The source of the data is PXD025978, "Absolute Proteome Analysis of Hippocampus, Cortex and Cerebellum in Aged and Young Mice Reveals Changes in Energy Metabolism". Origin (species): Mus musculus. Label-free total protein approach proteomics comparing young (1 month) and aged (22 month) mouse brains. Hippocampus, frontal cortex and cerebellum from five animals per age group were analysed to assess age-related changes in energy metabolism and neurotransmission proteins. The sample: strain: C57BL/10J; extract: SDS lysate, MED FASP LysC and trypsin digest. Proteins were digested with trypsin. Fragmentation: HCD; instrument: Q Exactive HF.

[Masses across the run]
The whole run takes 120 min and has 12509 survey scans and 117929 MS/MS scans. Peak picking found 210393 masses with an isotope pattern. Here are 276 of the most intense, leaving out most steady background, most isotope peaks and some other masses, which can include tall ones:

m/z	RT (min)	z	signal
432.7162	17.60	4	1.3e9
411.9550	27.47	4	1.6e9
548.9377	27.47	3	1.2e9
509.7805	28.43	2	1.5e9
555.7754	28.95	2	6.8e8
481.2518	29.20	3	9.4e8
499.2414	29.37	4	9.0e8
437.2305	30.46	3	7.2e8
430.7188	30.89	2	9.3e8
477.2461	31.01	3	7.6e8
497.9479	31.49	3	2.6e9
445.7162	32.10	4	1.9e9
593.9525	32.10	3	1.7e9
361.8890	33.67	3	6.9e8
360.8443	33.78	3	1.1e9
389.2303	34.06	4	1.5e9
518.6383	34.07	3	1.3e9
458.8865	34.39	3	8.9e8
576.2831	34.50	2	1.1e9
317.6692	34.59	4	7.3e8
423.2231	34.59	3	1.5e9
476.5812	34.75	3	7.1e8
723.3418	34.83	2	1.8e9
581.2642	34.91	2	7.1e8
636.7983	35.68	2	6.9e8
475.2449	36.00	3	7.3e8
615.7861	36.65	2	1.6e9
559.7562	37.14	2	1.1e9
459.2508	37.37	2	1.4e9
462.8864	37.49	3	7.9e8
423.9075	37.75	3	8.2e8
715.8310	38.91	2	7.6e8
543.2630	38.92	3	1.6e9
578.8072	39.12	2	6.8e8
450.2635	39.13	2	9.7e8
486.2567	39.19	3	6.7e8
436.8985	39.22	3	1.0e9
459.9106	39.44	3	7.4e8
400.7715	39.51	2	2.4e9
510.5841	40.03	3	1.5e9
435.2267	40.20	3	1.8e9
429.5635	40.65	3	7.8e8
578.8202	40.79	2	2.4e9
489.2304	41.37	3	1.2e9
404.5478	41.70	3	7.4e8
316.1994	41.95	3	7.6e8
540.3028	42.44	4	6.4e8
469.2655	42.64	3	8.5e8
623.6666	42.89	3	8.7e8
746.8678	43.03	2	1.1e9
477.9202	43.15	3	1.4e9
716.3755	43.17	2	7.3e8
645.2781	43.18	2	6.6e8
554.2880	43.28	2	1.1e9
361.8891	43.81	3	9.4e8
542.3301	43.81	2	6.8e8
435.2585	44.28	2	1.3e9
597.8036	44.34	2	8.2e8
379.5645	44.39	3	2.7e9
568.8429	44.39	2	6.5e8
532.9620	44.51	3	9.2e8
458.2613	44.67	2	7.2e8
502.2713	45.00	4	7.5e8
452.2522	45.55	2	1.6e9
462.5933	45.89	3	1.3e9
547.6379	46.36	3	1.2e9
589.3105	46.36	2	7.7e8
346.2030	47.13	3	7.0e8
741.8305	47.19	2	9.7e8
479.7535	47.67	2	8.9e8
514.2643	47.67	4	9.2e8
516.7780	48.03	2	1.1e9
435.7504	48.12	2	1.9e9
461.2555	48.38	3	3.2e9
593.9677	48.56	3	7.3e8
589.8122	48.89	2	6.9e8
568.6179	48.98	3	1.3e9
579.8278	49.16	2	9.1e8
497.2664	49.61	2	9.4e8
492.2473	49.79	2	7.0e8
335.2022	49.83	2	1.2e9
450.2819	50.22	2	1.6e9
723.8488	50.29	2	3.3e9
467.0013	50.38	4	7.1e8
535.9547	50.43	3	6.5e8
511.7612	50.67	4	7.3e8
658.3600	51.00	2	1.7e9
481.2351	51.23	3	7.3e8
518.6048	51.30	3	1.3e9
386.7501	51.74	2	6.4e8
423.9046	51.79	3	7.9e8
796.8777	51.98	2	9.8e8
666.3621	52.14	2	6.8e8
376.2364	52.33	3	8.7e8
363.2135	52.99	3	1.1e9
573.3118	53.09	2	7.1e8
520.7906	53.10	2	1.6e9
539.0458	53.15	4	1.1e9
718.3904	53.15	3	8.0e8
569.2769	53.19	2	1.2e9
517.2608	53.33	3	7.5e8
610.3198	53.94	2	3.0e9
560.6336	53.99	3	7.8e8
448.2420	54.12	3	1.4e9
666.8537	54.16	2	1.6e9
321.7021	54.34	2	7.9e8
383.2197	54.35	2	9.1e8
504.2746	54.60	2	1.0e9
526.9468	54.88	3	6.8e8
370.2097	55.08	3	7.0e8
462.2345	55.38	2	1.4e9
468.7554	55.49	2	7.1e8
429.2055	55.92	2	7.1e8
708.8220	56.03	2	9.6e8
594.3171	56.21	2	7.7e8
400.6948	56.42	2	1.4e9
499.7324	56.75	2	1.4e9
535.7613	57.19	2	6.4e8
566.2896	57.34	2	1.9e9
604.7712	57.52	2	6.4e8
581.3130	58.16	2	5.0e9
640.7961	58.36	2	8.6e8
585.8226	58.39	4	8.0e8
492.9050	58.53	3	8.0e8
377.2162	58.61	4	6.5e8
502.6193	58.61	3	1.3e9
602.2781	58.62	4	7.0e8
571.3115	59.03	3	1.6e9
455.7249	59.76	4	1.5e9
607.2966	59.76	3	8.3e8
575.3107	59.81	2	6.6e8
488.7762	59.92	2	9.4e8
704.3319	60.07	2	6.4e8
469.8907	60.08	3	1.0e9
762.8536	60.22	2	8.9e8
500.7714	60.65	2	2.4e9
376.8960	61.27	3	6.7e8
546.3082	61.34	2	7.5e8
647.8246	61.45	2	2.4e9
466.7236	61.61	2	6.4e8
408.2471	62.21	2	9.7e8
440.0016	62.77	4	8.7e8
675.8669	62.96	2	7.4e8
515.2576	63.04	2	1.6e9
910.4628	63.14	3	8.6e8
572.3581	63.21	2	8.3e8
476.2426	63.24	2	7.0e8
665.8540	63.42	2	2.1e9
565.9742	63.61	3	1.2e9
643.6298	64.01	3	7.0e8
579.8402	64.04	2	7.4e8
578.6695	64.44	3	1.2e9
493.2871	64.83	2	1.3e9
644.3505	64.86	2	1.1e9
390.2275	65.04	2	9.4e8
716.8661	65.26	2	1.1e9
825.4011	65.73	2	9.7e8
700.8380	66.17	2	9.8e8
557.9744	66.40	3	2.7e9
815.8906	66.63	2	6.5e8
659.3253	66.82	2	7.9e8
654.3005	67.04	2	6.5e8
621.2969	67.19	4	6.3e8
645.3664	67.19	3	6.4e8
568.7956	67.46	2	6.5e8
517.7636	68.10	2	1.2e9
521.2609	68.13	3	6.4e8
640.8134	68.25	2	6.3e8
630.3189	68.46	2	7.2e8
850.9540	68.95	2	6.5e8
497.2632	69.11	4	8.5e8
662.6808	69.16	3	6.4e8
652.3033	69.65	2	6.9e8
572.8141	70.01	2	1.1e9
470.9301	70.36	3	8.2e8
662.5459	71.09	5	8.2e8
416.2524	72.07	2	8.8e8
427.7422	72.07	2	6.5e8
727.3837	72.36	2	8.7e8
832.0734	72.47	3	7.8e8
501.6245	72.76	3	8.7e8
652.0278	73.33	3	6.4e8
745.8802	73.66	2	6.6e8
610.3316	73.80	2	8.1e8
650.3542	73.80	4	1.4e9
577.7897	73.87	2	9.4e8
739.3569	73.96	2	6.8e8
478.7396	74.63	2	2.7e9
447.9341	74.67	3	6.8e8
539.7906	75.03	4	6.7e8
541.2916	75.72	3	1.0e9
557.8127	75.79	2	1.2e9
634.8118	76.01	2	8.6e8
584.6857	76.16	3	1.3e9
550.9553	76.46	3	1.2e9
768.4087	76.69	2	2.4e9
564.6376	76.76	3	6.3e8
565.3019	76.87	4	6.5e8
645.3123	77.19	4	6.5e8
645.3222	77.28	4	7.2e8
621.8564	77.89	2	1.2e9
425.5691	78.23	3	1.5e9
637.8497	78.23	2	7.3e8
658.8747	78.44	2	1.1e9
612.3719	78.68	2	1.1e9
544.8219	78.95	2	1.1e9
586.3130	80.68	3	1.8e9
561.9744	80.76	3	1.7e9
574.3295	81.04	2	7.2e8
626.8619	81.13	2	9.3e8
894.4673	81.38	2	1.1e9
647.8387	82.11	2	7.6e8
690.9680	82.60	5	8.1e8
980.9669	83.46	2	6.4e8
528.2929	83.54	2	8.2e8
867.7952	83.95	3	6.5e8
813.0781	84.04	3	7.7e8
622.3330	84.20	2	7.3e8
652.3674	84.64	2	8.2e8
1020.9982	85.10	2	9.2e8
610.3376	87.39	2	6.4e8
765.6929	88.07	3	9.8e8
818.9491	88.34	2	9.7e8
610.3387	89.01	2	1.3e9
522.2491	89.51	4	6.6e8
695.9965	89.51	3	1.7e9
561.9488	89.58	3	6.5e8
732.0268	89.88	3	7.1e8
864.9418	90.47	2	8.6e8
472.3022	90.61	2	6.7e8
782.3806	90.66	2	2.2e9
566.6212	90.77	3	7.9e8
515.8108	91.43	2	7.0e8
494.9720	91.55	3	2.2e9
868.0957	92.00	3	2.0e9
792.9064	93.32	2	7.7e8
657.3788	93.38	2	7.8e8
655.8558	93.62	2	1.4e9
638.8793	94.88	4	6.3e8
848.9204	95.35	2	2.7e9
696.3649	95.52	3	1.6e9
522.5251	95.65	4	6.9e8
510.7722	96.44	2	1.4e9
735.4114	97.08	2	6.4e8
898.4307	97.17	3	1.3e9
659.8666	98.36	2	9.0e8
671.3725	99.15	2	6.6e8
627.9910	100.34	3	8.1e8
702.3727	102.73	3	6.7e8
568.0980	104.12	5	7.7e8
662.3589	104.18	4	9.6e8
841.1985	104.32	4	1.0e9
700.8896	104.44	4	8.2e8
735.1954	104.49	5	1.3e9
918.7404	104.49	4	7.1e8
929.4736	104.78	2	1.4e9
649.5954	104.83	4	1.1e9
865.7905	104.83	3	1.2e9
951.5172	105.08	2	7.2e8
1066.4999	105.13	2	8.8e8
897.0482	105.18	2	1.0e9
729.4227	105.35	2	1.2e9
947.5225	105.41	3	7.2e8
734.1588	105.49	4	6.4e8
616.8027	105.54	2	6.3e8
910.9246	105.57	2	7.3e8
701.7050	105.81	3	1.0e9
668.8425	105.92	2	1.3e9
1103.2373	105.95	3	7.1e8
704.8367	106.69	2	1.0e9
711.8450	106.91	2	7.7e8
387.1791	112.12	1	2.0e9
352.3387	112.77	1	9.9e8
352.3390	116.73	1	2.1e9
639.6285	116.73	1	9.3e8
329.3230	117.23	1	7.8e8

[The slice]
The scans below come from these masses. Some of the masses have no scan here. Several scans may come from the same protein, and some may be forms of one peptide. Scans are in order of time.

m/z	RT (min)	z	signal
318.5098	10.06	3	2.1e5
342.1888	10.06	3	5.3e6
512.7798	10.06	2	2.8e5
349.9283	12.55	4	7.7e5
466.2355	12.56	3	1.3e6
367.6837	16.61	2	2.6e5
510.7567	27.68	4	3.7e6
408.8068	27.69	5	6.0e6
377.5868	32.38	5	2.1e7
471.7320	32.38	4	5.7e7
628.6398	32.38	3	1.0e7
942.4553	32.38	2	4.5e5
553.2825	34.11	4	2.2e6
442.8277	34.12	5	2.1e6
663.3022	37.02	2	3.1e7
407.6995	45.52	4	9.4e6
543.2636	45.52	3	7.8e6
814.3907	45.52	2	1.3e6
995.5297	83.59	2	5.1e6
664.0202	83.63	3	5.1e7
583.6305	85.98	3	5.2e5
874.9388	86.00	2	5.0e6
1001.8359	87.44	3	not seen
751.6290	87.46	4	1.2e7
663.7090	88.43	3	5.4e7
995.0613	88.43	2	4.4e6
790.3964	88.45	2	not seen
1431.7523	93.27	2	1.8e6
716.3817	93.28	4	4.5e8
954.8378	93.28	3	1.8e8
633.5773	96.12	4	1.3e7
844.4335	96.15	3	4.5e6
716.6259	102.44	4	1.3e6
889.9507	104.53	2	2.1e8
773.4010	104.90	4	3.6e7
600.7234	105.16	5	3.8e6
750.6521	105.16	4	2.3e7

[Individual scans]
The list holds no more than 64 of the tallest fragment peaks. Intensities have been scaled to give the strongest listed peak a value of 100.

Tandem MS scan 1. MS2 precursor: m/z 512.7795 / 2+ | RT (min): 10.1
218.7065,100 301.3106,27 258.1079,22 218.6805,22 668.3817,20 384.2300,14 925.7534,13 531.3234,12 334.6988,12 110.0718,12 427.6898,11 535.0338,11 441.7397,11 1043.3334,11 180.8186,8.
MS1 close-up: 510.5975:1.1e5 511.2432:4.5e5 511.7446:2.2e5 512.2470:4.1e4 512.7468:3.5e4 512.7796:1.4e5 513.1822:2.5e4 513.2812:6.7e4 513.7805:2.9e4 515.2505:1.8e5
Match: AADVHEVRK 99%
Source protein: Pyruvate kinase PKM (Pkm, P52480)
Interpreted peaks: 258.1079 (b3), 668.3817 (y5), 384.2300 (y6 2+), 531.3234 (y4), 334.6988 (y5 2+), 110.0718 (immonium H), 441.7397 (y7 2+)

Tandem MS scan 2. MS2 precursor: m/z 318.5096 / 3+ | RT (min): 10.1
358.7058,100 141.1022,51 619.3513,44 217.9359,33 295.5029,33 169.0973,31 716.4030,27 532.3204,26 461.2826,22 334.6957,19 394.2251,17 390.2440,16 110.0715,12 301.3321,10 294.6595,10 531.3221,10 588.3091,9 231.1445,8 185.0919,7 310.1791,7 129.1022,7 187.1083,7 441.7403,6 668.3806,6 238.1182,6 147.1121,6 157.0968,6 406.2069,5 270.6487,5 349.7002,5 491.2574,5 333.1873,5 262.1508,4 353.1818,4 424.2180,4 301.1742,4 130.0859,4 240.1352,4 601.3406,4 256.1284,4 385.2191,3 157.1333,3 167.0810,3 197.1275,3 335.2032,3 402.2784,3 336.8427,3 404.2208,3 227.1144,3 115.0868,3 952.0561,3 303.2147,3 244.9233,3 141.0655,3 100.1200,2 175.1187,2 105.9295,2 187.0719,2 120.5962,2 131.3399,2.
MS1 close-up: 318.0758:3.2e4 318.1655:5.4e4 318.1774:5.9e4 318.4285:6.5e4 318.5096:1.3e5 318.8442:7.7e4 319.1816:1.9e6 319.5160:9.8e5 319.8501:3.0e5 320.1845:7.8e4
Against scan 1, this peptide measures about 71.04 Da lighter. The two peak together, so the shorter may have broken off the longer in the ion source. Shared peaks include that scan's y4, y5, y5 2+ and y7 2+. Moved by the same mass: scan 1's b3 to 187.0719 (b2 here).
Match: ADVHEVRK 90%
Source protein: Pyruvate kinase PKM (Pkm, P52480)
Interpreted peaks: 334.6957 (y5 2+), 110.0715 (immonium H), 531.3221 (y4), 129.1022 (y1-H2O), 441.7403 (y7 2+), 668.3806 (y5), 147.1121 (y1), 130.0859 (y1-NH3), 402.2784 (y3), 303.2147 (y2), 187.0719 (b2)

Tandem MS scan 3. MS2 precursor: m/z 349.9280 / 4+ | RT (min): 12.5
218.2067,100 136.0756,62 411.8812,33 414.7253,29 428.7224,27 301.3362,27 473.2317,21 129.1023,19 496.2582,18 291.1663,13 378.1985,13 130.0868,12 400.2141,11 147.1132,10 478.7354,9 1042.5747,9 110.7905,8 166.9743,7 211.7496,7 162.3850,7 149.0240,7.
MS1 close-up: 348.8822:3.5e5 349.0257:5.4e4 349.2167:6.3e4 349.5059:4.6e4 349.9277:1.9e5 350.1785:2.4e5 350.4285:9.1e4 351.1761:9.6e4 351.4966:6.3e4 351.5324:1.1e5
Match: DRLGGRSGGYSSGK 90%
Source protein: Protein disulfide-isomerase A6 (Pdia6, Q922R8)
Interpreted peaks: 136.0756 (immonium Y), 428.7224 (b9 2+), 129.1023 (y1-H2O), 291.1663 (y3), 378.1985 (y4), 130.0868 (y1-NH3), 400.2141 (b8 2+), 147.1132 (y1)

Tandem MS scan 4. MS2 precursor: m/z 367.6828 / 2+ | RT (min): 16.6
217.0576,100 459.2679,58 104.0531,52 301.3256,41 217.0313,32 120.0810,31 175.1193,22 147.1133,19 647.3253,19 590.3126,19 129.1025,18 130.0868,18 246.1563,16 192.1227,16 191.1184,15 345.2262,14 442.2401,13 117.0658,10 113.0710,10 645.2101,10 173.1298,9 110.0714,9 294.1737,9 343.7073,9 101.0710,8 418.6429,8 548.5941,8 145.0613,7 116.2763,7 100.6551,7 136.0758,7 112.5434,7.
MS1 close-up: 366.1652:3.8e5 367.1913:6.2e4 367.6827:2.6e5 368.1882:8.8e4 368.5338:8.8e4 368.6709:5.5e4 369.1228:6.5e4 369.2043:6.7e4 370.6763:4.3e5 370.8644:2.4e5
Match: SGMNVAR 99%
Source protein: Pyruvate kinase PKM (Pkm, P52480)
Interpreted peaks: 459.2679 (y4), 104.0531 (immonium M), 175.1193 (y1), 647.3253 (y6), 590.3126 (y5), 246.1563 (y2), 345.2262 (y3), 442.2401 (y4-NH3), 117.0658 (a2), 145.0613 (b2)

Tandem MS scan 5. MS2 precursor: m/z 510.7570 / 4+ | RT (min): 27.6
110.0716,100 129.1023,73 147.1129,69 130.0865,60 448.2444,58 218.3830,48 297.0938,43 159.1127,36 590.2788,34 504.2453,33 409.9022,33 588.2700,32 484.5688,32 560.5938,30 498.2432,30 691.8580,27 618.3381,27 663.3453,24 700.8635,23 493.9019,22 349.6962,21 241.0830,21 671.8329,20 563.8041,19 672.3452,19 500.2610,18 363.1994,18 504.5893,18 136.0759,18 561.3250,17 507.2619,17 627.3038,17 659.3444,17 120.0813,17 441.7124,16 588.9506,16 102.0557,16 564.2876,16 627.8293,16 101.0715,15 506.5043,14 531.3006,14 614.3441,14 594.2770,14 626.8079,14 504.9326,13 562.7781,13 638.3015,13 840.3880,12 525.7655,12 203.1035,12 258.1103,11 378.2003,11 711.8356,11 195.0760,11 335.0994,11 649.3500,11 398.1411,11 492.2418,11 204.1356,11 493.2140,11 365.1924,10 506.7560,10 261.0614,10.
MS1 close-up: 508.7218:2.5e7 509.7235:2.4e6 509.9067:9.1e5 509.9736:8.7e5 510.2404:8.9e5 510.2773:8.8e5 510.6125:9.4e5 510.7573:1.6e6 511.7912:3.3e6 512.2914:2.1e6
Match: RLNFSHGTHEYHAETIK 99%
Source protein: Pyruvate kinase PKM (Pkm, P52480)
Interpreted peaks: 110.0716 (immonium H), 129.1023 (y1-H2O), 147.1129 (y1), 130.0865 (y1-NH3), 560.5938 (b14 3+), 618.3381 (b5), 493.9019 (b12 3+), 349.6962 (y6 2+), 136.0759 (immonium Y), 561.3250 (y5), 120.0813 (immonium F), 102.0557 (immonium E), 506.5043 (p-NH3 4+), 531.3006 (b4), 594.2770 (b15 3+), 840.3880 (b14 2+), 525.7655 (b9 2+), 378.2003 (b6 2+), 711.8356 (y12 2+), 506.7560 (p-NH3 4+ isotope)

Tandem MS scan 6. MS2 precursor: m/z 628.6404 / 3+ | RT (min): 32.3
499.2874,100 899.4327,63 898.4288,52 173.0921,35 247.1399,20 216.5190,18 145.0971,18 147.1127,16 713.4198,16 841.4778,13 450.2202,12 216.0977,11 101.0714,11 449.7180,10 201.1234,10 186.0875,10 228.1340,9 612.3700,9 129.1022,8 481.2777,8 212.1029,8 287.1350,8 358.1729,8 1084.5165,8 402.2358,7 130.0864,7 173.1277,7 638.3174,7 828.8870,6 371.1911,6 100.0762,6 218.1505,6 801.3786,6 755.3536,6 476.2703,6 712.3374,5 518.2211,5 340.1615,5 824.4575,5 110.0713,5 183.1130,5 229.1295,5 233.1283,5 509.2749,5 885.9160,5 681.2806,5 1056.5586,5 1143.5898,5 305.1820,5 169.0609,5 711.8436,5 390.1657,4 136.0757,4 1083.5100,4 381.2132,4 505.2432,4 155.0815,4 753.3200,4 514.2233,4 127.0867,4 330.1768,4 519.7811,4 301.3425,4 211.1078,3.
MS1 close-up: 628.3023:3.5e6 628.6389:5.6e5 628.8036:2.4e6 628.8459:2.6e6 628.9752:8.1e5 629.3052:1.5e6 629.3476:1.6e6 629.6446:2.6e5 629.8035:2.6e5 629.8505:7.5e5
Match: LNFSHGTHEYHAETIK 90%
Source protein: Pyruvate kinase PKM (Pkm, P52480)
Interpreted peaks: 147.1127 (y1), 228.1340 (b2), 129.1022 (y1-H2O), 358.1729 (b3-NH3), 130.0864 (y1-NH3), 828.8870 (y14 2+), 755.3536 (y13 2+), 110.0713 (immonium H), 885.9160 (y15 2+), 711.8436 (y12 2+), 136.0757 (immonium Y), 753.3200 (b13-H2O 2+), 211.1078 (b2-NH3)
Another precursor seems to contribute: ATGQPYEQYAK (2+, m/z 628.30): 173.0921 (b2), 218.1505 (y2), 381.2132 (y3), 509.2749 (y4), 638.3174 (y5), 801.3786 (y6), 898.4288 (y7), 1083.5100 (y9)

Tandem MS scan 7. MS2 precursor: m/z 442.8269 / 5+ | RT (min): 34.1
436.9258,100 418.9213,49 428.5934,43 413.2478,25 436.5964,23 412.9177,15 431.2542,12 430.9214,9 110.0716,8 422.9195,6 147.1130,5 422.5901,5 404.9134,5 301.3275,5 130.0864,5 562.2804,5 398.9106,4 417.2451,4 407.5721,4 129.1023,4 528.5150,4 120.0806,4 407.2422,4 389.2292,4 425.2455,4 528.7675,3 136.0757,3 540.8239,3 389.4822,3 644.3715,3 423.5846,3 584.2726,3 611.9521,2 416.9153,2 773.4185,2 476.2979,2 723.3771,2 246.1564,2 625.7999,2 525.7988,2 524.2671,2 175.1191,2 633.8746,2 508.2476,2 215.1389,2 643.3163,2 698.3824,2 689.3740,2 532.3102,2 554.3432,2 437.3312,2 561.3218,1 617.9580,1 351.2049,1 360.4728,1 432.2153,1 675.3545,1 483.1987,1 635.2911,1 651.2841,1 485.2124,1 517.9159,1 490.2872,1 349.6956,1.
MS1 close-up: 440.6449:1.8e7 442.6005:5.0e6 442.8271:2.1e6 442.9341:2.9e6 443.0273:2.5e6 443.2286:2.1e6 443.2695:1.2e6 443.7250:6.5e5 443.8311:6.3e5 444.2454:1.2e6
Relative to scan 5, the neutral mass is about 170.10 Da heavier. Shared peaks include scan 5's y1, y5 and y6 2+.
Match: VARLNFSHGTHEYHAETIK 90%
Source protein: Pyruvate kinase PKM (Pkm, P52480)
Interpreted peaks: 110.0716 (immonium H), 147.1130 (y1), 130.0864 (y1-NH3), 129.1023 (y1-H2O), 120.0806 (immonium F), 136.0757 (immonium Y), 643.3163 (y11 2+), 698.3824 (y6), 554.3432 (b5), 561.3218 (y5), 351.2049 (b6 2+), 490.2872 (y4), 349.6956 (y6 2+)

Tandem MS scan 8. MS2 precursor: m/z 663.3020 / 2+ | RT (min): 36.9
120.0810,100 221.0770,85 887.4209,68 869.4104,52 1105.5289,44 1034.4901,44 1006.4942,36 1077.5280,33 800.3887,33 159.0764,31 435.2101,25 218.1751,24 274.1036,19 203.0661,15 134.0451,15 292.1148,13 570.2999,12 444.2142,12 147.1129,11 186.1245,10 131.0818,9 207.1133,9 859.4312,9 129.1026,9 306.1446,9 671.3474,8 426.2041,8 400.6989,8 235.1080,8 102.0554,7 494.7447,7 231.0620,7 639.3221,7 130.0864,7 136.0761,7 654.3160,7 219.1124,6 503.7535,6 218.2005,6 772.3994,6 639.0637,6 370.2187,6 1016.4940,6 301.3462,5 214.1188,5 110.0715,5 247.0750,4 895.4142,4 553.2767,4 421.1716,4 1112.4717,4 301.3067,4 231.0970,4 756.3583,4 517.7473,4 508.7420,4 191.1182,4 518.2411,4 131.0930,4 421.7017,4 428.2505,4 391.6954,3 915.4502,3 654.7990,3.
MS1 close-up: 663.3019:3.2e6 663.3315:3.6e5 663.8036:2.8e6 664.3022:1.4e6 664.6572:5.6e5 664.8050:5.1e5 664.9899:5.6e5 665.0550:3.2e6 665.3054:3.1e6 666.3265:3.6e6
Match: NVREATESFASD 99%
Source protein: Pyruvate kinase PKM (Pkm, P52480)
Interpreted peaks: 120.0810 (immonium F), 221.0770 (y2), 887.4209 (b8), 869.4104 (b8-H2O), 1105.5289 (b10), 1034.4901 (b9), 1006.4942 (a9), 1077.5280 (a10), 800.3887 (b7), 159.0764 (int AS), 435.2101 (b8-H2O 2+), 274.1036 (y3-H2O), 203.0661 (y2-H2O), 134.0451 (y1), 292.1148 (y3), 570.2999 (b5), 444.2142 (b8 2+), 186.1245 (a2), 131.0818 (int AS-CO), 207.1133 (int SF-CO), 859.4312 (a8), 306.1446 (int SFA), 671.3474 (b6), 400.6989 (b7 2+), 235.1080 (int SF), 102.0554 (immonium E), 654.3160 (b6-NH3), 219.1124 (int FA), 772.3994 (a7), 370.2187 (b3), 214.1188 (b2), 421.1716 (y4-H2O), 231.0970 (int TE), 517.7473 (b9 2+), 508.7420 (b9-H2O 2+), 191.1182 (int FA-CO), 391.6954 (b7-H2O 2+)

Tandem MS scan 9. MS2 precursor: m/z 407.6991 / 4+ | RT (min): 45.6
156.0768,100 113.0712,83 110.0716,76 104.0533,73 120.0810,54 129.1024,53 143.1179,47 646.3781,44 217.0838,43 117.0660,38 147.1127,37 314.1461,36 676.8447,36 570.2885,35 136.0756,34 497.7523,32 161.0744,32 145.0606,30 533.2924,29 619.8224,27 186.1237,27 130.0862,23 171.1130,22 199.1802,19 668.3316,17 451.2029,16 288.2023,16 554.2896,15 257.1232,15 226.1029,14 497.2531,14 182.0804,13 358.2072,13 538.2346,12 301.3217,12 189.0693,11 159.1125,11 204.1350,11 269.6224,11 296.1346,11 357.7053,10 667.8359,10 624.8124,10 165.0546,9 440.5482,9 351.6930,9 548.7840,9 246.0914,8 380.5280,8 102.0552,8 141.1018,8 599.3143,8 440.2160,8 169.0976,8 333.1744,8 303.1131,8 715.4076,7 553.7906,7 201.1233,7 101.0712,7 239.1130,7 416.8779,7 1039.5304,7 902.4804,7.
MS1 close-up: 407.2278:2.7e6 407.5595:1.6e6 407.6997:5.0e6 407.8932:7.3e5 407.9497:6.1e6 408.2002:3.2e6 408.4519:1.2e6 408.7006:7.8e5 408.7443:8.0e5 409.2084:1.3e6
Match: SGMNVARLNFSHGTH 99%
Source protein: Pyruvate kinase PKM (Pkm, P52480)
Interpreted peaks: 156.0768 (y1), 110.0716 (immonium H), 104.0533 (immonium M), 120.0810 (immonium F), 143.1179 (int VA-CO), 117.0660 (a2), 314.1461 (y3), 676.8447 (y12 2+), 570.2885 (y10 2+), 161.0744 (int GM-CO), 145.0606 (b2), 619.8224 (y11 2+), 171.1130 (int VA), 668.3316 (y12-NH3 2+), 451.2029 (y4), 257.1232 (y2), 226.1029 (y4 2+), 538.2346 (y5), 189.0693 (int GM), 269.6224 (y5 2+), 296.1346 (y3-H2O), 667.8359 (y12-H2O 2+), 246.0914 (int MN), 380.5280 (y10 3+), 303.1131 (int GMN), 239.1130 (y2-H2O)

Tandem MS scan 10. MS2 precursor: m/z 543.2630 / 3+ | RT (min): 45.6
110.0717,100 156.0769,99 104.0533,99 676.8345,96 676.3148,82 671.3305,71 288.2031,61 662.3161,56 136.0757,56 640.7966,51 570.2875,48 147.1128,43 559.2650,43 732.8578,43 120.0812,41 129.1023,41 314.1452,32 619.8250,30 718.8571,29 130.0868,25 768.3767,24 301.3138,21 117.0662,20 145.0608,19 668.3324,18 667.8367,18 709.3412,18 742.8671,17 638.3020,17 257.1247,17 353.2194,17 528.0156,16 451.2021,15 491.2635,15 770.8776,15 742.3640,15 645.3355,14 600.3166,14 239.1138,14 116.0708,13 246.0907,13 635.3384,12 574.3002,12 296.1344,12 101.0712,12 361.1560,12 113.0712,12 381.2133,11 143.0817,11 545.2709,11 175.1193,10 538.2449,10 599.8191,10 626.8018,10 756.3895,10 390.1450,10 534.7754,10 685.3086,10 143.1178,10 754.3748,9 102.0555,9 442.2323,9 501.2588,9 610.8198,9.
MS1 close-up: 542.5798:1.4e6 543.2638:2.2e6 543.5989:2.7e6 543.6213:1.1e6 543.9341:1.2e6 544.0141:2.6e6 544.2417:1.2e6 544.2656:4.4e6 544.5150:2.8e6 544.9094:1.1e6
Same neutral mass as scan 9, at another charge and at about the same time. The peaks in common include that scan's y1, y2, y3, y4, y5, y10 2+, y11 2+ and y12 2+.
Match: SGMNVARLNFSHGTH 99%
Source protein: Pyruvate kinase PKM (Pkm, P52480)
Interpreted peaks: 110.0717 (immonium H), 156.0769 (y1), 104.0533 (immonium M), 676.8345 (y12 2+), 570.2875 (y10 2+), 120.0812 (immonium F), 314.1452 (y3), 619.8250 (y11 2+), 117.0662 (a2), 145.0608 (b2), 668.3324 (y12-NH3 2+), 667.8367 (y12-H2O 2+), 742.8671 (y13 2+ isotope), 257.1247 (y2), 451.2021 (y4), 770.8776 (y14 2+), 742.3640 (y13 2+), 239.1138 (y2-H2O), 246.0907 (int MN), 296.1344 (y3-H2O), 538.2449 (y5), 390.1450 (b4), 534.7754 (y9 2+), 685.3086 (y6), 610.8198 (y11-H2O 2+)

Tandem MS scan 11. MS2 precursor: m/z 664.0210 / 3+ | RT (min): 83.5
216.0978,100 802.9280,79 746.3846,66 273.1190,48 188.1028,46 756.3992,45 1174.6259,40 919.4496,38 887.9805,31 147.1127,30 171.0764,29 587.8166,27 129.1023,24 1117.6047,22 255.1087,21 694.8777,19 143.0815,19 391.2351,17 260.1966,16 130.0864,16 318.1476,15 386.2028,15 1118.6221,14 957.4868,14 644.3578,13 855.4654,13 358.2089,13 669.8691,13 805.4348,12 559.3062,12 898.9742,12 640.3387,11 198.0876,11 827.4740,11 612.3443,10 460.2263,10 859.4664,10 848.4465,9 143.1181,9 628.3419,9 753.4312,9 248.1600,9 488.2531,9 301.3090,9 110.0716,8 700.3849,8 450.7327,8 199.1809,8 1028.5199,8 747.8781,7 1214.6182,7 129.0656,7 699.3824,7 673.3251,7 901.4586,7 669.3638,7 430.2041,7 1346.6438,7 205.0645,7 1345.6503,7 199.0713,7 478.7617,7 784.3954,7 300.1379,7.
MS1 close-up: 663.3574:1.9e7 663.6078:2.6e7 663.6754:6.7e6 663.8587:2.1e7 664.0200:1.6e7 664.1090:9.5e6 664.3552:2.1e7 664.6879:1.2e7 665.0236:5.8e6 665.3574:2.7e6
Match: NTGIICTIGPASRSVEMLK 99%
Source protein: Pyruvate kinase PKM (Pkm, P52480)
Interpreted peaks: 216.0978 (b2), 802.9280 (y15 2+), 746.3846 (y14 2+), 273.1190 (b3), 188.1028 (a2), 1174.6259 (y11), 887.9805 (y17 2+), 147.1127 (y1), 587.8166 (y11 2+), 129.1023 (y1-H2O), 1117.6047 (y10), 255.1087 (b3-H2O), 694.8777 (y13 2+), 391.2351 (y3), 260.1966 (y2), 130.0864 (y1-NH3), 318.1476 (int ICT), 386.2028 (b4), 644.3578 (y12 2+), 358.2089 (a4), 559.3062 (y10 2+), 198.0876 (b2-H2O), 859.4664 (y16 2+), 205.0645 (int CT), 199.0713 (b2-NH3), 300.1379 (int ICT-H2O)

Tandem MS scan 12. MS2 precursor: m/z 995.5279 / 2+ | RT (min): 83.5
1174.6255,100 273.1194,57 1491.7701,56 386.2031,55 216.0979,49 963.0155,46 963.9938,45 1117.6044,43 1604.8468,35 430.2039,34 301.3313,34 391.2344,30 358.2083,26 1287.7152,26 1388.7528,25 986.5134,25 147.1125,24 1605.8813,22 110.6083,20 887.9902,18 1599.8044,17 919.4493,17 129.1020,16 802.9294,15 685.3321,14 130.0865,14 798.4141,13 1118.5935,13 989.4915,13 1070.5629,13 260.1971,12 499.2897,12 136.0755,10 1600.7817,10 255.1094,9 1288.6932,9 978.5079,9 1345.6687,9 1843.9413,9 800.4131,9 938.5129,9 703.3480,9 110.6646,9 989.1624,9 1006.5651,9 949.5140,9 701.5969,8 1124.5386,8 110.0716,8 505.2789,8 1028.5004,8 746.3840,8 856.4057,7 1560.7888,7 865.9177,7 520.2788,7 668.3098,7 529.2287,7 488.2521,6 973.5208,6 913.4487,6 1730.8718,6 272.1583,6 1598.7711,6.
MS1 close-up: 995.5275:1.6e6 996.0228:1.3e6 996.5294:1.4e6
Same neutral mass as scan 11, at another charge and at about the same time. Shared peaks include scan 11's y1, y2, y3, y10, y11, y14 2+, y15 2+ and y17 2+.
Match: NTGIICTIGPASRSVEMLK 99%
Source protein: Pyruvate kinase PKM (Pkm, P52480)
Interpreted peaks: 1174.6255 (y11), 273.1194 (b3), 1491.7701 (y14), 386.2031 (b4), 216.0979 (b2), 1117.6044 (y10), 1604.8468 (y15), 391.2344 (y3), 358.2083 (a4), 1287.7152 (y12), 1388.7528 (y13), 986.5134 (p-H2O 2+), 147.1125 (y1), 887.9902 (y17 2+), 1599.8044 (b16), 129.1020 (y1-H2O), 802.9294 (y15 2+), 685.3321 (b7-H2O), 130.0865 (y1-NH3), 798.4141 (b8-H2O), 260.1971 (y2), 499.2897 (b5), 255.1094 (b3-H2O), 1843.9413 (b18), 800.4131 (b16 2+), 938.5129 (y18 2+), 703.3480 (b7), 949.5140 (y8), 746.3840 (y14 2+), 520.2788 (y4), 1730.8718 (b17), 272.1583 (int TGI)

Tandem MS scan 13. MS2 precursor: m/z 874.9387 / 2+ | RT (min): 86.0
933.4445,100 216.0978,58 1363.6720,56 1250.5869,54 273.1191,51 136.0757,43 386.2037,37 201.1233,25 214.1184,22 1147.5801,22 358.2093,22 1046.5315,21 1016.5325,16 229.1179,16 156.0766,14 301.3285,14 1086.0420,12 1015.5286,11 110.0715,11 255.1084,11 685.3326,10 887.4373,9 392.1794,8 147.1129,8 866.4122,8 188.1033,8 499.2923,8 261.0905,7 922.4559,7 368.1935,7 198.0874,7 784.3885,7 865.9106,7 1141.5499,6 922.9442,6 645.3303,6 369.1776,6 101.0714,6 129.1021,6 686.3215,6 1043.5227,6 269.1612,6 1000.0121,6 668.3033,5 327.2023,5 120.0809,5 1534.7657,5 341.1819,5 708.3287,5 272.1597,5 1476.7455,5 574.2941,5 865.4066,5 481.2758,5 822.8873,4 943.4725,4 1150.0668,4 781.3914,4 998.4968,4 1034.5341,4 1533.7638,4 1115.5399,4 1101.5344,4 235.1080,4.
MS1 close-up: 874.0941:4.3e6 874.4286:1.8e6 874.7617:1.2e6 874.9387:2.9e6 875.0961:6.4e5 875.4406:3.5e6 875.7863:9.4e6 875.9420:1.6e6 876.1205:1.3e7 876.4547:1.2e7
Against scan 11, the neutral mass is about 241.18 Da lighter. The peaks in common include that scan's b2, b3 and b4. Moved by the same mass, divided by the ion's charge: that scan's y11 to 933.4445 (y9 here), y13 2+ to 574.2941 (y11 2+ here).
Match: NTGIICTIGPASRSVEM 99%
Source protein: Pyruvate kinase PKM (Pkm, P52480)
Interpreted peaks: 933.4445 (y9), 216.0978 (b2), 1363.6720 (y13), 1250.5869 (y12), 273.1191 (b3), 386.2037 (b4), 201.1233 (int VE-CO), 1147.5801 (y11), 358.2093 (a4), 1046.5315 (y10), 229.1179 (int VE), 255.1084 (b3-H2O), 685.3326 (b7-H2O), 188.1033 (a2), 499.2923 (b5), 261.0905 (y2-H2O), 368.1935 (b4-H2O), 198.0874 (b2-H2O), 369.1776 (b4-NH3), 686.3215 (b7-NH3), 1534.7657 (y15 isotope), 708.3287 (y6), 272.1597 (int TGI), 1476.7455 (y14), 574.2941 (y11 2+), 481.2758 (b5-H2O), 1533.7638 (y15)

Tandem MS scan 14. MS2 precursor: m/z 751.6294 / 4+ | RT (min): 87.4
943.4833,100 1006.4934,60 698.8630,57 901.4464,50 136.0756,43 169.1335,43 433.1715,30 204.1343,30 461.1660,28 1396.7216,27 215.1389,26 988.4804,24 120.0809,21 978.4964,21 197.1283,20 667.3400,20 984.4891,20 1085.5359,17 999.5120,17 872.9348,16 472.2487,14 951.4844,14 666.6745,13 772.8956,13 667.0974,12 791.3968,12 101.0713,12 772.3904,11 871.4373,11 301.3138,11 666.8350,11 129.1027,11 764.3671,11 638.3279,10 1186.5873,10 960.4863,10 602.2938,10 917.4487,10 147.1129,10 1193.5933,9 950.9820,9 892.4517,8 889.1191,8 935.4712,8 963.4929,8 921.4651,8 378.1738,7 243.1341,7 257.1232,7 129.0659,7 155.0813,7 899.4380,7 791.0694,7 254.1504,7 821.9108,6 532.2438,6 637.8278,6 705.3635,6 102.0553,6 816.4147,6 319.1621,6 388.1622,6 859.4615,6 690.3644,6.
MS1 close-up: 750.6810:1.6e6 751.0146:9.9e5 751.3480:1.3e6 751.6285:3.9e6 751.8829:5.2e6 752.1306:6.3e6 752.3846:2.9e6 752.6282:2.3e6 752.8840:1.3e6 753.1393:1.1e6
Match: ELSFGRGSTAPVGGGSFPTITPREPWDGK 99%
Source protein: Protein disulfide-isomerase A6 (Pdia6, Q922R8)
Interpreted peaks: 1006.4934 (b10), 698.8630 (y12 2+), 901.4464 (y17 2+), 169.1335 (int PV-CO), 204.1343 (y2), 1396.7216 (y12), 215.1389 (a2), 988.4804 (b10-H2O), 120.0809 (immonium F), 978.4964 (a10), 197.1283 (int PV), 984.4891 (y8), 1085.5359 (y9), 999.5120 (y19 2+), 872.9348 (y16 2+), 951.4844 (y18 2+ isotope), 666.6745 (y19 3+), 129.1027 (y1-H2O), 602.2938 (y5), 917.4487 (b9-H2O), 147.1129 (y1), 950.9820 (y18 2+), 243.1341 (b2), 254.1504 (int PVG), 102.0553 (a1), 319.1621 (y3)

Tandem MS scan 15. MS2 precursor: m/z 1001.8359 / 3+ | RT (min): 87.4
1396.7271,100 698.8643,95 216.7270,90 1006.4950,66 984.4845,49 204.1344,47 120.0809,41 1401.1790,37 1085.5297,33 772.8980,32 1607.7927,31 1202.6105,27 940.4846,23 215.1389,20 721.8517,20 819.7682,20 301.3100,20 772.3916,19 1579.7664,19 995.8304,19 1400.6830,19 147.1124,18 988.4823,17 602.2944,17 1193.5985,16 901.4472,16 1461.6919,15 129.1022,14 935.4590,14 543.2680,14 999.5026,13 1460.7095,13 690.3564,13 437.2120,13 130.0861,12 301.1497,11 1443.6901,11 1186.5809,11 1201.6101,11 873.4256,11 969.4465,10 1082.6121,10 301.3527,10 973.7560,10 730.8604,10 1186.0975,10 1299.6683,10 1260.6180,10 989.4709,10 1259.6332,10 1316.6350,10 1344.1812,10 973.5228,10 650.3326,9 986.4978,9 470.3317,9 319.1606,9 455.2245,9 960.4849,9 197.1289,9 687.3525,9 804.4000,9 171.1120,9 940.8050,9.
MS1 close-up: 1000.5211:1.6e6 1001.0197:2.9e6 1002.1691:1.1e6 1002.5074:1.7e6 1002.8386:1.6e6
The same neutral mass as scan 14, at another charge and at about the same time. Recurring here: scan 14's y3, y5, y8, y9, y12, y12 2+, y17 2+ and y19 2+.
Match: ELSFGRGSTAPVGGGSFPTITPREPWDGK 99%
Source protein: Protein disulfide-isomerase A6 (Pdia6, Q922R8)
Interpreted peaks: 1396.7271 (y12), 698.8643 (y12 2+), 1006.4950 (b10), 984.4845 (y8), 204.1344 (y2), 120.0809 (immonium F), 1401.1790 (b27 2+ isotope), 1085.5297 (y9), 772.8980 (y13 2+ isotope), 1607.7927 (b17), 1202.6105 (b12), 215.1389 (a2), 721.8517 (b16-H2O 2+), 772.3916 (y13 2+), 995.8304 (p-H2O 3+), 1400.6830 (b27 2+), 147.1124 (y1), 988.4823 (b10-H2O), 602.2944 (y5), 901.4472 (y17 2+), 129.1022 (y1-H2O), 935.4590 (b9), 543.2680 (y9 2+), 999.5026 (y19 2+), 1460.7095 (b16), 690.3564 (b6), 130.0861 (y1-NH3), 301.1497 (y3-H2O), 1443.6901 (b16-NH3), 1201.6101 (b24 2+), 730.8604 (b16 2+), 1299.6683 (y11), 989.4709 (b10-NH3), 1259.6332 (b13), 1316.6350 (b14), 650.3326 (y11 2+), 319.1606 (y3), 455.2245 (int PVGGGS), 197.1289 (int PV), 687.3525 (b15 2+), 804.4000 (b17 2+)

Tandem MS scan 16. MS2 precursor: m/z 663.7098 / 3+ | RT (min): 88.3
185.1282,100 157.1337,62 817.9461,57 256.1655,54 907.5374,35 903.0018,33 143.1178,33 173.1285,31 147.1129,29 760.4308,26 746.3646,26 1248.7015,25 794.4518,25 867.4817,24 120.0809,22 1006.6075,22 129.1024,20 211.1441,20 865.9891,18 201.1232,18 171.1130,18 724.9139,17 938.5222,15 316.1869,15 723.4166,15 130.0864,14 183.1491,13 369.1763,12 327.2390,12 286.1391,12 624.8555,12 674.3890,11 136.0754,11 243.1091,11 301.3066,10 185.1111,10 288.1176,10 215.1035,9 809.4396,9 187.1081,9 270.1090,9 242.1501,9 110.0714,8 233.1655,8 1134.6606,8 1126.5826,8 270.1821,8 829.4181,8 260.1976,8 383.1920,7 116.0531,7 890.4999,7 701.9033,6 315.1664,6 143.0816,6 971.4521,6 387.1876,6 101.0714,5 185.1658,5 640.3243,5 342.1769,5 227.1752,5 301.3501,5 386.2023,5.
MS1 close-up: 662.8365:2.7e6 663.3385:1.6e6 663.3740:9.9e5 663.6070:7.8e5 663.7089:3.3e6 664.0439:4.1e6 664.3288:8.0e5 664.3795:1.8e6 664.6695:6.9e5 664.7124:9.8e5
Match: LAAVDATVNQVLASRYGIK 99%
Source protein: Protein disulfide-isomerase A6 (Pdia6, Q922R8)
Interpreted peaks: 185.1282 (b2), 157.1337 (a2), 817.9461 (y15 2+), 256.1655 (b3), 907.5374 (y8), 903.0018 (y17 2+), 143.1178 (int AV-CO), 173.1285 (int TV-CO), 147.1129 (y1), 760.4308 (y14 2+), 1248.7015 (y11), 794.4518 (y7), 867.4817 (y16 2+), 1006.6075 (y9), 129.1024 (y1-H2O), 201.1232 (int TV), 171.1130 (int AV), 724.9139 (y13 2+), 938.5222 (y18 2+), 723.4166 (y6), 130.0864 (y1-NH3), 286.1391 (int AVD), 624.8555 (y11 2+), 674.3890 (y12 2+), 136.0754 (immonium Y), 243.1091 (int NQ), 288.1176 (int DAT), 215.1035 (int VD), 809.4396 (y15-NH3 2+), 187.1081 (int VD-CO), 270.1090 (int DAT-H2O), 242.1501 (int AAV), 1134.6606 (y10), 260.1976 (y2), 890.4999 (y8-NH3), 315.1664 (int TVN), 143.0816 (int AA), 387.1876 (int VDAT), 101.0714 (immonium Q), 342.1769 (int VNQ), 386.2023 (int ATVN)

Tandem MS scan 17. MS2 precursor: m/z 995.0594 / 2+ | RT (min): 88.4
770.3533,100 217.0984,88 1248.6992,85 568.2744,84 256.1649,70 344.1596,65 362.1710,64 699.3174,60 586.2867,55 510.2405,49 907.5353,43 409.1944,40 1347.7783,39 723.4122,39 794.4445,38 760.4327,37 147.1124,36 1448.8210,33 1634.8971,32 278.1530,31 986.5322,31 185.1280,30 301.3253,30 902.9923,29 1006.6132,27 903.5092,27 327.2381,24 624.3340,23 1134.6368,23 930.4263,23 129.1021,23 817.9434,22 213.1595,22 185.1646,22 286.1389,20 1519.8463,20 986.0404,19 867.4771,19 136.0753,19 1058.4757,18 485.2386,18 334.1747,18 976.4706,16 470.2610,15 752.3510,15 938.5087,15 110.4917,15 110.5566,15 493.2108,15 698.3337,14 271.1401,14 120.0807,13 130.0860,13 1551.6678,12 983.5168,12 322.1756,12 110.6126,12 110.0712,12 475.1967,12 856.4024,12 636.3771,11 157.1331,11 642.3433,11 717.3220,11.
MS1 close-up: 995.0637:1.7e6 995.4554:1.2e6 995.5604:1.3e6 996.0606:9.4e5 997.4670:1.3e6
The same neutral mass as scan 16, at another charge and at about the same time. The peaks in common include scan 16's y8, y9, y11, y14 2+, y15 2+, y16 2+, y17 2+ and y18 2+.
Match: LAAVDATVNQVLASRYGIK 99%
Source protein: Protein disulfide-isomerase A6 (Pdia6, Q922R8)
Interpreted peaks: 1248.6992 (y11), 256.1649 (b3), 907.5353 (y8), 1347.7783 (y12), 723.4122 (y6), 794.4445 (y7), 760.4327 (y14 2+), 147.1124 (y1), 1448.8210 (y13), 1634.8971 (y15), 986.5322 (p-NH3 2+), 185.1280 (b2), 902.9923 (y17 2+), 1006.6132 (y9), 624.3340 (b7-H2O), 129.1021 (y1-H2O), 817.9434 (y15 2+), 213.1595 (int VL), 185.1646 (int VL-CO), 286.1389 (int AVD), 1519.8463 (y14), 986.0404 (p-H2O 2+), 867.4771 (y16 2+), 136.0753 (immonium Y), 334.1747 (int YGI), 470.2610 (b5), 938.5087 (y18 2+), 130.0860 (y1-NH3), 983.5168 (b10), 636.3771 (y5), 157.1331 (a2), 642.3433 (b7)

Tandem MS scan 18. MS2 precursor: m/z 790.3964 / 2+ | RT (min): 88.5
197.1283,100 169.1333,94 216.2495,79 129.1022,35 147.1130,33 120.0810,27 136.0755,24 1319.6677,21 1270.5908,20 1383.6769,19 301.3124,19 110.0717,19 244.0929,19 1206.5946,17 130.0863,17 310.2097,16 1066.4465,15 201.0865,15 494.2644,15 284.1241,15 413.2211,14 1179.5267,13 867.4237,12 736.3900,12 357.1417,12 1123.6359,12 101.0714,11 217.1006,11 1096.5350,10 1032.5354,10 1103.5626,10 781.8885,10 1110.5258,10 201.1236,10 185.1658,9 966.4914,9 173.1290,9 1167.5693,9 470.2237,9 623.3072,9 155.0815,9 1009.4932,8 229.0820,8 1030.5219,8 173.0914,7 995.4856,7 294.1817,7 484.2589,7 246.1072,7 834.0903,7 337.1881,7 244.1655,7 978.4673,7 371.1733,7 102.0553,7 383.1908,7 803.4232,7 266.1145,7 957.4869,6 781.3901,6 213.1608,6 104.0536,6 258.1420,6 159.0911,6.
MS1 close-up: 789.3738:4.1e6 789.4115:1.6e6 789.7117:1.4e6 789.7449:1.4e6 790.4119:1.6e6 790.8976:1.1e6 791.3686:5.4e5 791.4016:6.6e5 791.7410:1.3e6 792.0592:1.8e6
Match: PVICATQMLESM[Oxidation]IK 99%
Source protein: Pyruvate kinase PKM (Pkm, P52480)
Interpreted peaks: 197.1283 (b2), 169.1333 (a2), 129.1022 (y1-H2O), 147.1130 (y1), 1319.6677 (y12-CH4SO), 1270.5908 (y11), 1383.6769 (y12), 130.0863 (y1-NH3), 310.2097 (b3), 494.2644 (y4), 413.2211 (b4), 867.4237 (y7), 736.3900 (y6), 101.0714 (immonium Q), 217.1006 (int IC), 1096.5350 (y9), 1032.5354 (y9-CH4SO), 781.8885 (p-NH3 2+), 185.1658 (int VI-CO), 1167.5693 (y10), 623.3072 (y5), 155.0815 (int AT-H2O), 173.0914 (int AT), 995.4856 (y8), 484.2589 (b5), 978.4673 (y8-NH3), 102.0553 (immonium E), 957.4869 (b9), 781.3901 (p-H2O 2+), 213.1608 (int VI), 104.0536 (immonium M)

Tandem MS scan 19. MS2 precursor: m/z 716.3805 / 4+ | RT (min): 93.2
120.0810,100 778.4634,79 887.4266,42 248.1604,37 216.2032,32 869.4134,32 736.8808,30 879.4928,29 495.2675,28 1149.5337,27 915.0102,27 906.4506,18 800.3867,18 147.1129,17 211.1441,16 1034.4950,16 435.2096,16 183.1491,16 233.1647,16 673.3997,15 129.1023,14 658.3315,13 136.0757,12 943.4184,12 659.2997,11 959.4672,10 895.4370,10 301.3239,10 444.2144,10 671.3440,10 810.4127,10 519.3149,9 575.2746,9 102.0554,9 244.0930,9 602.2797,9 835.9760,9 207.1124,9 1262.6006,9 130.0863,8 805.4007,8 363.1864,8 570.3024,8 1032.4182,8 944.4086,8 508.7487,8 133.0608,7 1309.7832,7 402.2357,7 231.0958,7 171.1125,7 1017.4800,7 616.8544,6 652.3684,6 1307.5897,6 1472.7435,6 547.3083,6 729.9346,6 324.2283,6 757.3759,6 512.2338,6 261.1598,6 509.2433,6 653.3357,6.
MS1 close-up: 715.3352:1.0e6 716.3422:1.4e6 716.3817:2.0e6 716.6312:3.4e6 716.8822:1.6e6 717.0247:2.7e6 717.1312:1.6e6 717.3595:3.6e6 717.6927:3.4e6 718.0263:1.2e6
Against scan 8, the neutral mass is about 1536.90 Da heavier. Recurring here: that scan's b5, b6, b7, b8, b8 2+ and b9.
Match: NVREATESFASDPILYRPVAVALDTK 99%
Source protein: Pyruvate kinase PKM (Pkm, P52480)
Interpreted peaks: 120.0810 (immonium F), 778.4634 (y14 2+), 887.4266 (b8), 248.1604 (y2), 869.4134 (b8-H2O), 879.4928 (y16 2+), 915.0102 (y17 2+), 800.3867 (b7), 147.1129 (y1), 211.1441 (int PI), 1034.4950 (b9), 435.2096 (b8-H2O 2+), 183.1491 (int PI-CO), 673.3997 (y12 2+), 129.1023 (y1-H2O), 136.0757 (immonium Y), 444.2144 (b8 2+), 671.3440 (b6), 519.3149 (y14 3+), 102.0554 (immonium E), 835.9760 (y15 2+), 130.0863 (y1-NH3), 363.1864 (y3), 570.3024 (b5), 508.7487 (b9-H2O 2+), 231.0958 (int TE), 171.1125 (int VA), 616.8544 (y11 2+), 1307.5897 (b12), 547.3083 (y5), 729.9346 (y13 2+), 324.2283 (int PIL), 509.2433 (b9-NH3 2+), 653.3357 (b6-H2O)

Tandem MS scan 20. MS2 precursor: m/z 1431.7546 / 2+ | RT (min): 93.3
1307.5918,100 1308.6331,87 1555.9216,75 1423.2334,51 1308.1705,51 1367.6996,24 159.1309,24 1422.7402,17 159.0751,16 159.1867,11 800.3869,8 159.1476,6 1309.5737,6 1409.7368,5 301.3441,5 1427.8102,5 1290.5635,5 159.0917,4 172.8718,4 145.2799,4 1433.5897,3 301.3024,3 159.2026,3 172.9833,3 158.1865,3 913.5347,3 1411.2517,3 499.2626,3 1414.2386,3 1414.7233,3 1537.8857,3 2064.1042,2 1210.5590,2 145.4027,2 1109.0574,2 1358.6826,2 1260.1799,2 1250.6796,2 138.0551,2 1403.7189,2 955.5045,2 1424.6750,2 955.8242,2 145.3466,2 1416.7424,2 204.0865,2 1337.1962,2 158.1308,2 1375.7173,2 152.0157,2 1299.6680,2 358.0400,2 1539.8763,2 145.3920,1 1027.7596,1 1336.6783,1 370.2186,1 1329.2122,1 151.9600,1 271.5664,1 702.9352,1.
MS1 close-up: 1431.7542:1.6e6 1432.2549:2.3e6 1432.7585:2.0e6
Match: NVREATESFASDPILYRPVAVALDTK 90%
Source protein: Pyruvate kinase PKM (Pkm, P52480)
Interpreted peaks: 1307.5918 (b12), 1555.9216 (y14), 1423.2334 (p-NH3 2+), 1308.1705 (b24 2+), 1422.7402 (p-H2O 2+), 159.0751 (int AS), 800.3869 (b7), 1290.5635 (b12-NH3), 913.5347 (y9), 499.2626 (b4), 1537.8857 (y14-H2O), 1109.0574 (b20 2+), 1358.6826 (b25 2+), 1250.6796 (b23 2+), 1299.6680 (b24-NH3 2+), 370.2186 (b3)

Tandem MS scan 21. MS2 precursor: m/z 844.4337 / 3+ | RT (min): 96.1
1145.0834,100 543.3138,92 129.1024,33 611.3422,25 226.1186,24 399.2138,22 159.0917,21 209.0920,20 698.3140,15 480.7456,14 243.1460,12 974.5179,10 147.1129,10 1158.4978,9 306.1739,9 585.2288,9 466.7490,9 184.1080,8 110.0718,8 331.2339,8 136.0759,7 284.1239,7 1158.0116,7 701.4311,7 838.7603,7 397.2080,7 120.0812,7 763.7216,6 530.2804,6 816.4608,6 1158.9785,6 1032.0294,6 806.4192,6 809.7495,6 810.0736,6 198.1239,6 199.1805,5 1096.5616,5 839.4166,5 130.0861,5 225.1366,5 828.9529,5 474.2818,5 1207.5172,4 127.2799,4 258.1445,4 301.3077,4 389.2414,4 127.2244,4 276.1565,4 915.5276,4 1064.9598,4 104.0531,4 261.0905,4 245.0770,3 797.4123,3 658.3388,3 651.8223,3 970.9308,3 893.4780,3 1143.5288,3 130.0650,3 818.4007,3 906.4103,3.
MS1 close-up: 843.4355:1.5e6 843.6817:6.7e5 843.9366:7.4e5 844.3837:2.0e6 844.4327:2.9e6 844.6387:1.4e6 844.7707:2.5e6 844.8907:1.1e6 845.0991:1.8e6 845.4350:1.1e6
Match: NKPEDYQGGRTGEAIVDAALSALR 90%
Source protein: Protein disulfide-isomerase A6 (Pdia6, Q922R8)
Interpreted peaks: 1145.0834 (y22 2+), 226.1186 (b2-NH3), 399.2138 (int QGGR), 243.1460 (b2), 974.5179 (y19 2+), 136.0759 (immonium Y), 284.1239 (b5-NH3 2+), 701.4311 (y7), 838.7603 (p-NH3 3+), 763.7216 (y22 3+), 816.4608 (y8), 1032.0294 (y20 2+), 806.4192 (y23 3+), 1096.5616 (y21 2+), 225.1366 (b2-H2O), 828.9529 (y17 2+), 915.5276 (y9)

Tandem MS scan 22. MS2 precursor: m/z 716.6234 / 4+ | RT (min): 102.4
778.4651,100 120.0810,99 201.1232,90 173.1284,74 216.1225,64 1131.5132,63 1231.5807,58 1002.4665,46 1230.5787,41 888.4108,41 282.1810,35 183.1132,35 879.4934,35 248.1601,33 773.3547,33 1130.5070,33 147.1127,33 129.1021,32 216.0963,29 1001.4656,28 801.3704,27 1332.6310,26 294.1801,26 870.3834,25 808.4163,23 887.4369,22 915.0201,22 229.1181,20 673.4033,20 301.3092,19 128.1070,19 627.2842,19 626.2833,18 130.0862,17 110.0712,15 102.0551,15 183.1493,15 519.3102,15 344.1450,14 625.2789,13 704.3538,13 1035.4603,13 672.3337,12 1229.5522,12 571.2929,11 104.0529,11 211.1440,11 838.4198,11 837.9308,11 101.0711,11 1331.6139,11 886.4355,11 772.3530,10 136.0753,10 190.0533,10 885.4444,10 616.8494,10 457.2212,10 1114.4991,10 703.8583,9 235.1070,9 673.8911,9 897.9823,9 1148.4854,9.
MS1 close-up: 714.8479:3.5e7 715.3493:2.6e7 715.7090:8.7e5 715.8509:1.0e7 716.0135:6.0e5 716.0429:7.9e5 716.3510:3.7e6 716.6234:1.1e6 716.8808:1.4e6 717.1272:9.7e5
Relative to scan 19, the neutral mass is about 0.97 Da heavier. The peaks in common include scan 19's y1, y2, y11 2+, y12 2+, y14 2+, y14 3+, y16 2+ and y17 2+. Moved by the same mass: scan 19's b7 to 801.3704, b8 to 888.4108, b9 to 1035.4603.
Match: N[Deamidated]VREATESFASDPILYRPVAVALDTK 85%; else other 15%
Source protein: Pyruvate kinase PKM (Pkm, P52480)
Interpreted peaks: 778.4651 (y14 2+), 120.0810 (immonium F), 888.4108 (b8), 879.4934 (y16 2+), 248.1601 (y2), 147.1127 (y1), 129.1021 (y1-H2O), 801.3704 (b7), 870.3834 (b8-H2O), 915.0201 (y17 2+), 673.4033 (y12 2+), 130.0862 (y1-NH3), 102.0551 (immonium E), 519.3102 (y14 3+), 1035.4603 (b9), 672.3337 (b6), 571.2929 (b5), 136.0753 (immonium Y), 616.8494 (y11 2+)

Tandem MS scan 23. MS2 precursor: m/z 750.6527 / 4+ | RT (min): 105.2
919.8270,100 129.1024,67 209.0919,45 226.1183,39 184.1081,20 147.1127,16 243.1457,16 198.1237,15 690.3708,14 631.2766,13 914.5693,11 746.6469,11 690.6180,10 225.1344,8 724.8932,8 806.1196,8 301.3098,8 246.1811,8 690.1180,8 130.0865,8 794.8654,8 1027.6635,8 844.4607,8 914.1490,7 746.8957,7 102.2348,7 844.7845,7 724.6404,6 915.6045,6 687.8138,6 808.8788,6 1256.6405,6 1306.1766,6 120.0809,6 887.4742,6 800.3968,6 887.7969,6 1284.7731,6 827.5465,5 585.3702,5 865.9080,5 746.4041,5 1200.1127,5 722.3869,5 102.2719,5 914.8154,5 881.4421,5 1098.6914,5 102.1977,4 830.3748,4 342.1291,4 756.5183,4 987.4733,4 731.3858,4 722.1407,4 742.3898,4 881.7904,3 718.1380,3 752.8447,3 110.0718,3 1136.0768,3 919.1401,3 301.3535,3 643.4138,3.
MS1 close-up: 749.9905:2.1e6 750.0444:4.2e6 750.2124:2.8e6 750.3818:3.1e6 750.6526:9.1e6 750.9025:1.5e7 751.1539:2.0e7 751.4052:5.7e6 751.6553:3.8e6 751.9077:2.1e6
Against scan 21, the neutral mass is about 468.30 Da heavier. The peaks in common include scan 21's b2. Shifted by that mass, divided by the ion's charge: that scan's y8 to 1284.7731 (y12 here), y22 3+ to 919.8270 (y26 3+ here).
Match: NKPEDYQGGRTGEAIVDAALSALRQLVK 99%
Source protein: Protein disulfide-isomerase A6 (Pdia6, Q922R8)
Interpreted peaks: 919.8270 (y26 3+), 129.1024 (y1-H2O), 226.1183 (b2-NH3), 147.1127 (y1), 243.1457 (b2), 690.3708 (y26 4+ isotope), 914.5693 (y8), 690.6180 (y26 4+ 2nd isotope), 225.1344 (b2-H2O), 806.1196 (y23 3+), 246.1811 (y2), 690.1180 (y26 4+), 130.0865 (y1-NH3), 1027.6635 (y9), 844.4607 (y24 3+), 808.8788 (b15 2+), 887.4742 (y25 3+), 1284.7731 (y12), 827.5465 (y7), 585.3702 (y11 2+), 746.4041 (p-NH3 4+), 722.3869 (y27 4+ isotope), 1098.6914 (y10), 342.1291 (int PED), 756.5183 (y6), 722.1407 (y27 4+), 643.4138 (y5)

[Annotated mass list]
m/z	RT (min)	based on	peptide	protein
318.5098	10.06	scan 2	ADVHEVRK	Pkm
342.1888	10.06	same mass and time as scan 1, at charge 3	AADVHEVRK	Pkm
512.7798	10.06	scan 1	AADVHEVRK	Pkm
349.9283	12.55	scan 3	DRLGGRSGGYSSGK	Pdia6
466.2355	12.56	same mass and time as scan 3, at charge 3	DRLGGRSGGYSSGK	Pdia6
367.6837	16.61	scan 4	SGMNVAR	Pkm
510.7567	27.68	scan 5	RLNFSHGTHEYHAETIK	Pkm
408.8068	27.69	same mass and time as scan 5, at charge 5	RLNFSHGTHEYHAETIK	Pkm
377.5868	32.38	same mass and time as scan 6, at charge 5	LNFSHGTHEYHAETIK	Pkm
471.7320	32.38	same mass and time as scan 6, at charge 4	LNFSHGTHEYHAETIK	Pkm
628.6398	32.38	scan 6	LNFSHGTHEYHAETIK	Pkm
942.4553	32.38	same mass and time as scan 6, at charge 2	LNFSHGTHEYHAETIK	Pkm
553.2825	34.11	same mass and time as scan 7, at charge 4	VARLNFSHGTHEYHAETIK	Pkm
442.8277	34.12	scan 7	VARLNFSHGTHEYHAETIK	Pkm
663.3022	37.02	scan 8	NVREATESFASD	Pkm
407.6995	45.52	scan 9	SGMNVARLNFSHGTH	Pkm
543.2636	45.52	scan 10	SGMNVARLNFSHGTH	Pkm
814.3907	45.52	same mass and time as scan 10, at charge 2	SGMNVARLNFSHGTH	Pkm
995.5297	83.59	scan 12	NTGIICTIGPASRSVEMLK	Pkm
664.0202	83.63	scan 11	NTGIICTIGPASRSVEMLK	Pkm
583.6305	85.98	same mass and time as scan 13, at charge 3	NTGIICTIGPASRSVEM	Pkm
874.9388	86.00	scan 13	NTGIICTIGPASRSVEM	Pkm
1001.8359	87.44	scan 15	ELSFGRGSTAPVGGGSFPTITPREPWDGK	Pdia6
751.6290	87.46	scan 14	ELSFGRGSTAPVGGGSFPTITPREPWDGK	Pdia6
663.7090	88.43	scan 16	LAAVDATVNQVLASRYGIK	Pdia6
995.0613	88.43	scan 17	LAAVDATVNQVLASRYGIK	Pdia6
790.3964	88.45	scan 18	PVICATQMLESM[Oxidation]IK	Pkm
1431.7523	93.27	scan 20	NVREATESFASDPILYRPVAVALDTK	Pkm
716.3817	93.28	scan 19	NVREATESFASDPILYRPVAVALDTK	Pkm
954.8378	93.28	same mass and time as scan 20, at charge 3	NVREATESFASDPILYRPVAVALDTK	Pkm
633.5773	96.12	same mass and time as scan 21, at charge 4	NKPEDYQGGRTGEAIVDAALSALR	Pdia6
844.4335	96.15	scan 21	NKPEDYQGGRTGEAIVDAALSALR	Pdia6
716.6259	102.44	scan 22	N[Deamidated]VREATESFASDPILYRPVAVALDTK	Pkm
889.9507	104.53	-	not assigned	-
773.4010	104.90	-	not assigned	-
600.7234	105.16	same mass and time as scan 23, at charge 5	NKPEDYQGGRTGEAIVDAALSALRQLVK	Pdia6
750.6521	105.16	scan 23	NKPEDYQGGRTGEAIVDAALSALRQLVK	Pdia6

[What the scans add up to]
- Scans 1, 2, 4, 5, 6, 7, 8, 9, 10, 11, 12, 13, 18, 19, 20 and 22: 12 peptides of Pyruvate kinase PKM (Pkm, P52480). These scans cover residues 44-62, 67-115, 248-256 and 323-336 of its 531 residues.
- Scans 3, 14, 15, 16, 17, 21 and 23: 5 peptides of Protein disulfide-isomerase A6 (Pdia6, Q922R8). These scans cover residues 109-150, 217-235 and 387-415 of its 440 residues.